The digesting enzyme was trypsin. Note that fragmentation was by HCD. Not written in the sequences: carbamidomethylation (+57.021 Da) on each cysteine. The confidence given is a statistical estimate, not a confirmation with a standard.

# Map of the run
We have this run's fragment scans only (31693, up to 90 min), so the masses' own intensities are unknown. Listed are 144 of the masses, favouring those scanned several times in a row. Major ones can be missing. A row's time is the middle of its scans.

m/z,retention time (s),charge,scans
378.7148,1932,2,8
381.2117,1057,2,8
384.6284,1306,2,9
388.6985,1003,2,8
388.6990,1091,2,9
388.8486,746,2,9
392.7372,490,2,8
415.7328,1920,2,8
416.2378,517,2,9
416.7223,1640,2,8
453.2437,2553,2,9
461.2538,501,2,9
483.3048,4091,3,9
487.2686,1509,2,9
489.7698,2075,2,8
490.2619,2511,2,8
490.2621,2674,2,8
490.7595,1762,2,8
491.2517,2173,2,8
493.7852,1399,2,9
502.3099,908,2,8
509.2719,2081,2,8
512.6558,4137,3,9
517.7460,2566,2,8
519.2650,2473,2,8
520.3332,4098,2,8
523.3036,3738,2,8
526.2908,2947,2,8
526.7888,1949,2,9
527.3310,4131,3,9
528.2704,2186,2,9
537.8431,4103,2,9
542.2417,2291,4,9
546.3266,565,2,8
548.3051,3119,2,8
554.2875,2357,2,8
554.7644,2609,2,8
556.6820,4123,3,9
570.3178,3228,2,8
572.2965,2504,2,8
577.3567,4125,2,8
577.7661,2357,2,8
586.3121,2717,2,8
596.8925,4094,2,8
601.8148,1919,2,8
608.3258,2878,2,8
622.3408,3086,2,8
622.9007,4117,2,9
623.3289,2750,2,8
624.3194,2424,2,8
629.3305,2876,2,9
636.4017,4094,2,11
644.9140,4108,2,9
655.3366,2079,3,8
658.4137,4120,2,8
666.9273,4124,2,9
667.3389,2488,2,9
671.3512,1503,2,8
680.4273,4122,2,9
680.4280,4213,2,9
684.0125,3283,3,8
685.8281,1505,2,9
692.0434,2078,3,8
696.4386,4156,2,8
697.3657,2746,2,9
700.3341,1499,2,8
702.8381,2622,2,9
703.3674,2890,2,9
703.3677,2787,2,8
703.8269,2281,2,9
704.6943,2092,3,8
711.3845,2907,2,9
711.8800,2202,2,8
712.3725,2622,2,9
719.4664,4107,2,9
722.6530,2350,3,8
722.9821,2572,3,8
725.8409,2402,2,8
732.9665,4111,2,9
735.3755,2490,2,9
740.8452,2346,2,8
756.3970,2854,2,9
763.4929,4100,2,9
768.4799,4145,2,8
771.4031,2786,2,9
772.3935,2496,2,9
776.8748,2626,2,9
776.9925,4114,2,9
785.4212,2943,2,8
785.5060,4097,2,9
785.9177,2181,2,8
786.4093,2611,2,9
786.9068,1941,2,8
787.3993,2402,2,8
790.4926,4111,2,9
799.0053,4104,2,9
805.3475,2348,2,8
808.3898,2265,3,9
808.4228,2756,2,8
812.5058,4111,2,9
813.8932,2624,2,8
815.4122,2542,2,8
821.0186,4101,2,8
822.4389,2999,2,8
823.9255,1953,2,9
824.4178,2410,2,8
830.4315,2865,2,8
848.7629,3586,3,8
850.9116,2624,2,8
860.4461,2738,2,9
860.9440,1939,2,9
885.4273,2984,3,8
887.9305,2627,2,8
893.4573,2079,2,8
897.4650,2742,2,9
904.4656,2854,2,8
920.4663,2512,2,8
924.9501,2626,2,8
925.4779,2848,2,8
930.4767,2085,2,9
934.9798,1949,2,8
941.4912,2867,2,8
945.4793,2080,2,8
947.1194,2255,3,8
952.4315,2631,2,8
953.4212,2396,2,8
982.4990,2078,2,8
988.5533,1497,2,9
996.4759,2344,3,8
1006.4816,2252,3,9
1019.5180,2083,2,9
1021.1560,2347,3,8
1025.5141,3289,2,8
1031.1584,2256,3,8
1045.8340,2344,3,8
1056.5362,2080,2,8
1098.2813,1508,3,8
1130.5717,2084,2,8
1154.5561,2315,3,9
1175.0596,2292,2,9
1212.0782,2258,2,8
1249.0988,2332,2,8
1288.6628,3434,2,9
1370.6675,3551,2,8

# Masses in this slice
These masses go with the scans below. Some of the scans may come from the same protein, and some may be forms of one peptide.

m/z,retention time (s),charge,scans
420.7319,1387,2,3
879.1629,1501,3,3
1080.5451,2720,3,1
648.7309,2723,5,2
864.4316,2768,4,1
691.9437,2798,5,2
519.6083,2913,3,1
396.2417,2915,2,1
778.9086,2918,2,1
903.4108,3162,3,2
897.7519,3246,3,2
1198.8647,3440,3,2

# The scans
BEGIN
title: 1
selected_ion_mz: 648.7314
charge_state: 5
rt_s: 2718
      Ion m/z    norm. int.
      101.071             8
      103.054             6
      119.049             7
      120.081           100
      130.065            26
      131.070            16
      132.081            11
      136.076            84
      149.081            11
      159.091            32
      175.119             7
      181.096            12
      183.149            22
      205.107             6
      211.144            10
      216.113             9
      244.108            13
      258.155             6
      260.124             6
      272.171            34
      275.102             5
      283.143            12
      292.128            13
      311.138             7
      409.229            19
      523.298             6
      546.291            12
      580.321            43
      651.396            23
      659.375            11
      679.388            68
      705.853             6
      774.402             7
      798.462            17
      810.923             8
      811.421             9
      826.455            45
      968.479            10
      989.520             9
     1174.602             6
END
Assignments:
- Imm-F, 120.081
- Imm-Y, 136.076
- b7, 679.388
- b8, 826.455
- b6, 580.321
- y2, 272.171
- Imm-W, 159.091
- a7, 651.396
- int PI-CO, 183.149
- y3, 409.229
- a8, 798.462
- int YQ, 292.128
- int GW, 244.108
- int FY-CO, 283.143
- y4, 546.291
- y5, 659.375
- int PI, 211.144
- y8, 968.479
- int GW-CO, 216.113
- b9, 989.520
- y15 2+ iso1, 811.421
- y15 2+, 810.923
- Imm-Q, 101.071
- int FY, 311.138
- y6, 774.402
- y1, 175.119
- b11, 1174.602
- y13 2+, 705.853
- int SAT, 260.124
- b5, 523.298
- b2, 258.155
Candidate sequences:
1) RTPPAGVFYQGWSATPIANGSLGHDIHHPR [0.99]

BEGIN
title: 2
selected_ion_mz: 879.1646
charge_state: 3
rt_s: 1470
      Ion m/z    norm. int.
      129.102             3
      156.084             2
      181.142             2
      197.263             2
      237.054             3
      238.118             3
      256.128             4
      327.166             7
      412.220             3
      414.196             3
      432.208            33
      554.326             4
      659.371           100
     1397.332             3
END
Assignments: -
Candidate sequences: not identified

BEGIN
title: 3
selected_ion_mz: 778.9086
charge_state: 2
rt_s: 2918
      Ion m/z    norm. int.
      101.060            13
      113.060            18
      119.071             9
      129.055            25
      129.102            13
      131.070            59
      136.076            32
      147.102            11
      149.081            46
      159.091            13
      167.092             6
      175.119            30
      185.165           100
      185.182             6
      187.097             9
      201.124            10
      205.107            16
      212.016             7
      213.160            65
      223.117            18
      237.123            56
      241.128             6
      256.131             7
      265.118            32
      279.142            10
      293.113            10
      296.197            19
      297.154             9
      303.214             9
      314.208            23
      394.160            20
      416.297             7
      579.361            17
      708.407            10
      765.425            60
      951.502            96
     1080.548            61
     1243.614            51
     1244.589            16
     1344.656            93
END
Assignments:
- a2, 185.165
- y7, 951.502
- y10, 1344.656
- b2, 213.160
- y8, 1080.548
- y6, 765.425
- int TY-CO, 237.123
- y9, 1243.614
- int TY, 265.118
- Imm-Y, 136.076
- y1, 175.119
- b3, 314.208
- int TYE, 394.160
- b3-H2O, 296.197
- y4, 579.361
- Imm-W, 159.091
- int VT, 201.124
- int YE, 293.113
- y5, 708.407
- y2, 303.214
- y3, 416.297
Candidate sequences:
1) IVTYEWGEYIKR [0.99]

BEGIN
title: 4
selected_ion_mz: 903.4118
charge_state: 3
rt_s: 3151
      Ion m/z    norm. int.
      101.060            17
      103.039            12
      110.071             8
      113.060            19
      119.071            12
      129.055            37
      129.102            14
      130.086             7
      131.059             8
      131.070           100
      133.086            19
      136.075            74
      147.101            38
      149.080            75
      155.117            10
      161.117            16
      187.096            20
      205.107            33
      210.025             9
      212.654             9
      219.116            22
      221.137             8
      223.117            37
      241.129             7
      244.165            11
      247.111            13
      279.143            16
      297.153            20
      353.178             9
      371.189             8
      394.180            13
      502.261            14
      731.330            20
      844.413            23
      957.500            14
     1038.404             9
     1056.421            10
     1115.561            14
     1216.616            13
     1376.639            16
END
Assignments:
- Imm-Y, 136.075
- y8, 844.413
- a2, 219.116
- y7, 731.330
- y13, 1376.639
- y11, 1115.561
- y9, 957.500
- y1-H2O, 129.102
- y5, 502.261
- b3, 394.180
- b2, 247.111
- y12, 1216.616
- y2, 244.165
- b11, 1056.421
- b11-H2O, 1038.404
- y1-NH3, 130.086
Candidate sequences:
1) M[Oxidation]VFTSSADGGSYICTGTLLNN[Deamidated]GNSPK [0.75]
2) M[Oxidation]VFTSSADGGSYICTGTLLN[Deamidated]NGNSPK [0.10]
Localization is not certain.

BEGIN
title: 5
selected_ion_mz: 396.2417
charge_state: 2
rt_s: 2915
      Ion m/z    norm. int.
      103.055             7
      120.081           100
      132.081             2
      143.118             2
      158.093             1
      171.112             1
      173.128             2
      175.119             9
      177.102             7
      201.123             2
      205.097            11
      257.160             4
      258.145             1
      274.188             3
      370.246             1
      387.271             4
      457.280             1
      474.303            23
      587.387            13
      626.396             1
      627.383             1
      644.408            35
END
Assignments:
- Imm-F, 120.081
- y6, 644.408
- y4, 474.303
- y5, 587.387
- b2, 205.097
- y1, 175.119
- a2, 177.102
- y3, 387.271
- int LS, 201.123
- int GL-CO, 143.118
- int LS-CO, 173.128
- int GLS, 258.145
- y6-NH3, 627.383
- y6-H2O, 626.396
- y4-NH3, 457.280
- y1-NH3, 158.093
- y3-NH3, 370.246
- int GL, 171.112
Candidate sequences:
1) FGLSVLR [0.50]
2) FGISVLR [0.50]
These differ only by I and L, which have the same mass.
Source protein: Voltage-dependent R-type calcium channel subunit alpha-1E (CACNA1E, Q15878) (or a close relative)

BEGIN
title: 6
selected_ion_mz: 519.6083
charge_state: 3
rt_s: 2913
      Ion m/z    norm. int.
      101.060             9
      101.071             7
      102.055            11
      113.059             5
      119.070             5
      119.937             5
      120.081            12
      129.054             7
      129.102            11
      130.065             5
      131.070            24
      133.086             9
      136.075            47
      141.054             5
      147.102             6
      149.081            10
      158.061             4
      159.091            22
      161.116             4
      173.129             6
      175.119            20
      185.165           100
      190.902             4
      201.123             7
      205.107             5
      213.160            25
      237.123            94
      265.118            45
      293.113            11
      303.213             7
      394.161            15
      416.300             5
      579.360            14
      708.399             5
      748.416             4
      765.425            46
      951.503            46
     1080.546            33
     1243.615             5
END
The same neutral mass as scan 3, in a different charge state and at about the same time. Shared peaks include scan 3's y2, y3, y4, y5, y6, y7, y8 and y9.
Assignments:
- a2, 185.165
- int TY-CO, 237.123
- Imm-Y, 136.075
- y7, 951.503
- y6, 765.425
- int TY, 265.118
- y8, 1080.546
- b2, 213.160
- Imm-W, 159.091
- y1, 175.119
- int TYE, 394.161
- y4, 579.360
- int YE, 293.113
- Imm-E, 102.055
- y2, 303.213
- int VT, 201.123
- int VT-CO, 173.129
- y5, 708.399
- y3, 416.300
- y9, 1243.615
Candidate sequences:
1) IVTYEWGEYIKR [0.99]

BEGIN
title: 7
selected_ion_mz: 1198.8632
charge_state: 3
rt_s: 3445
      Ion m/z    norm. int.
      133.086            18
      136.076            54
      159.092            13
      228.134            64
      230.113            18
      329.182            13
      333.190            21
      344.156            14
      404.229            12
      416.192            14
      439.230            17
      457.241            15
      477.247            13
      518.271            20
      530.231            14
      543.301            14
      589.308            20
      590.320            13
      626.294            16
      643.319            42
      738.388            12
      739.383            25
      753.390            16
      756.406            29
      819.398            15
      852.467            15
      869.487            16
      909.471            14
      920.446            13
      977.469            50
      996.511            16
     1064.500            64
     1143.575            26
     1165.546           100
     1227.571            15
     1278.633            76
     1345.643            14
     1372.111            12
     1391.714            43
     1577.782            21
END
Assignments:
- b3, 228.134
- Imm-Y, 136.076
- y10, 1143.575
- y6, 753.390
- y9, 996.511
- y14-H2O 2+, 819.398
- y7, 852.467
- y8, 909.471
- y12, 1345.643
- int SQI, 329.182
- y5, 590.320
- y24 2+, 1372.111
Candidate sequences:
1) GGLYGGPSYCGAPTSQRN[Deamidated]DYFSDFSGVYSQISR [0.55]
2) GGLYGGPSYCGAPTSQ[Deamidated]RNDYFSDFSGVYSQISR [0.10]
3) GGLYGGPSYCGAPTSQRNDYFSDFSGVYSQISR as its M+1 isotope [0.10]

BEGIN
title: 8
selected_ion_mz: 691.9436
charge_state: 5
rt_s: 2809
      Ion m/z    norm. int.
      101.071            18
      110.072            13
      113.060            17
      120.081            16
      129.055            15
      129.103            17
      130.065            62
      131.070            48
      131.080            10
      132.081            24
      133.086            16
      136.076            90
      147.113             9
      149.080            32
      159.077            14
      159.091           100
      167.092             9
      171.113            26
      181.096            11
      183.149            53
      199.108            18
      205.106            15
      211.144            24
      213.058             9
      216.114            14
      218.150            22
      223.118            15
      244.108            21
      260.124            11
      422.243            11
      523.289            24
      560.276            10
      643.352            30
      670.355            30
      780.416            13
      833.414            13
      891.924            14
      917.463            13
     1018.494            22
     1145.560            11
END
Assignments:
- Imm-W, 159.091
- Imm-Y, 136.076
- int PI-CO, 183.149
- b7, 670.355
- y6, 643.352
- a2, 171.113
- b6, 523.289
- int PI, 211.144
- y2, 218.150
- b10, 1018.494
- int GW, 244.108
- b2, 199.108
- Imm-Q, 101.071
- y1-H2O, 129.103
- Imm-F, 120.081
- int GW-CO, 216.114
- int SA, 159.077
- y17 2+, 891.924
- Imm-H, 110.072
- b8, 833.414
- y8, 917.463
- y7, 780.416
- int SAT, 260.124
- b2-H2O, 181.096
- y10, 1145.560
- int SA-CO, 131.080
- y3 2+, 167.092
- y1, 147.113
Candidate sequences:
1) TPPAGVFYQGWSATPIAN[Deamidated]GSLGHDIHHPRGDAK [0.65]

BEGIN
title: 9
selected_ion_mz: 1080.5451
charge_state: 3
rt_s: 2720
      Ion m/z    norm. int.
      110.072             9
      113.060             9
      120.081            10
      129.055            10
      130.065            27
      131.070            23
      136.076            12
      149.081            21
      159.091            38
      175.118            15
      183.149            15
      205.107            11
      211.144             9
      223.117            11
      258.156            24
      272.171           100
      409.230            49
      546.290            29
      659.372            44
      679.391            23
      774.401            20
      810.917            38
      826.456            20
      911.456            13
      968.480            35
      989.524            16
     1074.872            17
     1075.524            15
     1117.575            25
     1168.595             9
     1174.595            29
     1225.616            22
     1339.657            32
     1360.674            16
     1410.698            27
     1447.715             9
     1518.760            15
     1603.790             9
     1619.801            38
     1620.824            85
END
The same neutral mass as scan 1, in a different charge state and at about the same time. Shared peaks include scan 1's y1, y2, y3, y4, y5, y6, y8 and y15 2+.
Assignments:
- y2, 272.171
- y15, 1620.824
- y3, 409.230
- y5, 659.372
- b15, 1619.801
- Imm-W, 159.091
- y15 2+, 810.917
- y8, 968.480
- y12, 1339.657
- y4, 546.290
- b11, 1174.595
- y13, 1410.698
- b10, 1117.575
- b2, 258.156
- b7, 679.391
- y11, 1225.616
- y6, 774.401
- b8, 826.456
- p-NH3 3+, 1074.872
- b9, 989.524
- b12, 1360.674
- y1, 175.118
- int PI-CO, 183.149
- b14, 1518.760
- y7, 911.456
- Imm-Y, 136.076
- Imm-F, 120.081
- Imm-H, 110.072
- y10, 1168.595
- int PI, 211.144
- y15-NH3, 1603.790
- b13, 1447.715
Candidate sequences:
1) RTPPAGVFYQGWSATPIANGSLGHDIHHPR [0.99]

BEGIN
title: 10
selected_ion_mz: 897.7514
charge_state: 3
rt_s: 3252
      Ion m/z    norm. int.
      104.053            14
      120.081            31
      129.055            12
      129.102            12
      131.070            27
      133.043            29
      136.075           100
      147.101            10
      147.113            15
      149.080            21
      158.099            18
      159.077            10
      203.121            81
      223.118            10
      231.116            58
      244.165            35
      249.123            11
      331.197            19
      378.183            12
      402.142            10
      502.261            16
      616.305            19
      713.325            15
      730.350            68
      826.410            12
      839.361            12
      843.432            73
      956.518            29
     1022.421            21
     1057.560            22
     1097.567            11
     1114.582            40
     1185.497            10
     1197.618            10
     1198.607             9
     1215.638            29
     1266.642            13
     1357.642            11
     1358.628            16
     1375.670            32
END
Assignments:
- Imm-Y, 136.075
- a2, 203.121
- y8, 843.432
- y7, 730.350
- b2, 231.116
- y11, 1114.582
- y2, 244.165
- y13, 1375.670
- Imm-F, 120.081
- y12, 1215.638
- Imm-C(cam), 133.043
- y9, 956.518
- y10, 1057.560
- b11-H2O, 1022.421
- y6, 616.305
- y3, 331.197
- y13-NH3, 1358.628
- y5, 502.261
- y1, 147.113
- y7-NH3, 713.325
- Imm-M, 104.053
- b3, 378.183
- y1-H2O, 129.102
- y15 2+, 826.410
- b8, 839.361
- int FT, 249.123
- y11-NH3, 1097.567
- y13-H2O, 1357.642
- y12-H2O, 1197.618
- int SA, 159.077
- b12-H2O, 1185.497
- y12-NH3, 1198.607
Candidate sequences:
1) MVFTSSADGGSYICTGTLLNNGNSPK [0.99]

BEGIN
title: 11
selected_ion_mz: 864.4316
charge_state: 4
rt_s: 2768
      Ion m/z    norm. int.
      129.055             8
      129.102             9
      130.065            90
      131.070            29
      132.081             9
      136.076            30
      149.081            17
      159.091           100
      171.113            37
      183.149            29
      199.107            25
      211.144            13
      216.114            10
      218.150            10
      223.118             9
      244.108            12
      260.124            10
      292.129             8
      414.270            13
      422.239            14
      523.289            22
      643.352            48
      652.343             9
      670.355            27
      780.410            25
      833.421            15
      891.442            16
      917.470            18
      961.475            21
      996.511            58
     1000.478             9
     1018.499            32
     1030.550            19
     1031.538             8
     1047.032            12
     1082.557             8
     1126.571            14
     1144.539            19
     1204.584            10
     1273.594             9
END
Assignments:
- Imm-W, 159.091
- y19 2+, 996.511
- y6, 643.352
- a2, 171.113
- b10, 1018.499
- Imm-Y, 136.076
- int PI-CO, 183.149
- b7, 670.355
- b2, 199.107
- y7, 780.410
- b6, 523.289
- b9, 961.475
- y9, 1030.550
- y8, 917.470
- y17 2+, 891.442
- b8, 833.421
- int PPAGV, 422.239
- int PI, 211.144
- int GW, 244.108
- y20 2+, 1047.032
- b11, 1204.584
- y2, 218.150
- int GW-CO, 216.114
- int SAT, 260.124
- b12-H2O, 1273.594
- b7-H2O, 652.343
- y1-H2O, 129.102
- int YQ, 292.129
- y21 2+, 1082.557
Candidate sequences:
1) TPPAGVFYQGWSATPIANGSLGHDIHHPRGDAK [0.98]

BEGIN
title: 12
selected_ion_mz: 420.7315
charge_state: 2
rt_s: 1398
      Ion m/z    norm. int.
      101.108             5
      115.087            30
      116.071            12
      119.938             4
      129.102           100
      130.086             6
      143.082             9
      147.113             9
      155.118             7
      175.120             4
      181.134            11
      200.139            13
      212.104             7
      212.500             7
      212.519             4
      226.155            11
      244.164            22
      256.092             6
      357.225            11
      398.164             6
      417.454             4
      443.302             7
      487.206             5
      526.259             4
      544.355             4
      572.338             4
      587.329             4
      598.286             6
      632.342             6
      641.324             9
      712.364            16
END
Assignments:
- y1-H2O, 129.102
- y2, 244.164
- y7, 712.364
- b2, 200.139
- y2-H2O, 226.155
- y1, 147.113
- y6, 641.324
- int DGPQ, 398.164
- y1-NH3, 130.086
- a1, 101.108
Candidate sequences:
1) KADGPQPK [0.95]

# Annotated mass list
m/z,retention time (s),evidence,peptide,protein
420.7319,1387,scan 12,KADGPQPK,-
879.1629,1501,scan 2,unassigned,-
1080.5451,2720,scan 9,RTPPAGVFYQGWSATPIANGSLGHDIHHPR,-
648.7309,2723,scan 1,RTPPAGVFYQGWSATPIANGSLGHDIHHPR,-
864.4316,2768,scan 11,TPPAGVFYQGWSATPIANGSLGHDIHHPRGDAK,-
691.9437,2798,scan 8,TPPAGVFYQGWSATPIAN[Deamidated]GSLGHDIHHPRGDAK (uncertain),-
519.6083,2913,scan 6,IVTYEWGEYIKR,-
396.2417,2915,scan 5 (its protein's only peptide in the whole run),FGLSVLR (I or L uncertain),CACNA1E (or a close relative) (rests on one peptide)
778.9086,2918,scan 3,IVTYEWGEYIKR,-
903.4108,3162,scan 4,M[Oxidation]VFTSSADGGSYICTGTLLNN[Deamidated]GNSPK (site uncertain),-
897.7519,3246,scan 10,MVFTSSADGGSYICTGTLLNNGNSPK,-
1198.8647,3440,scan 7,GGLYGGPSYCGAPTSQRN[Deamidated]DYFSDFSGVYSQISR (uncertain),-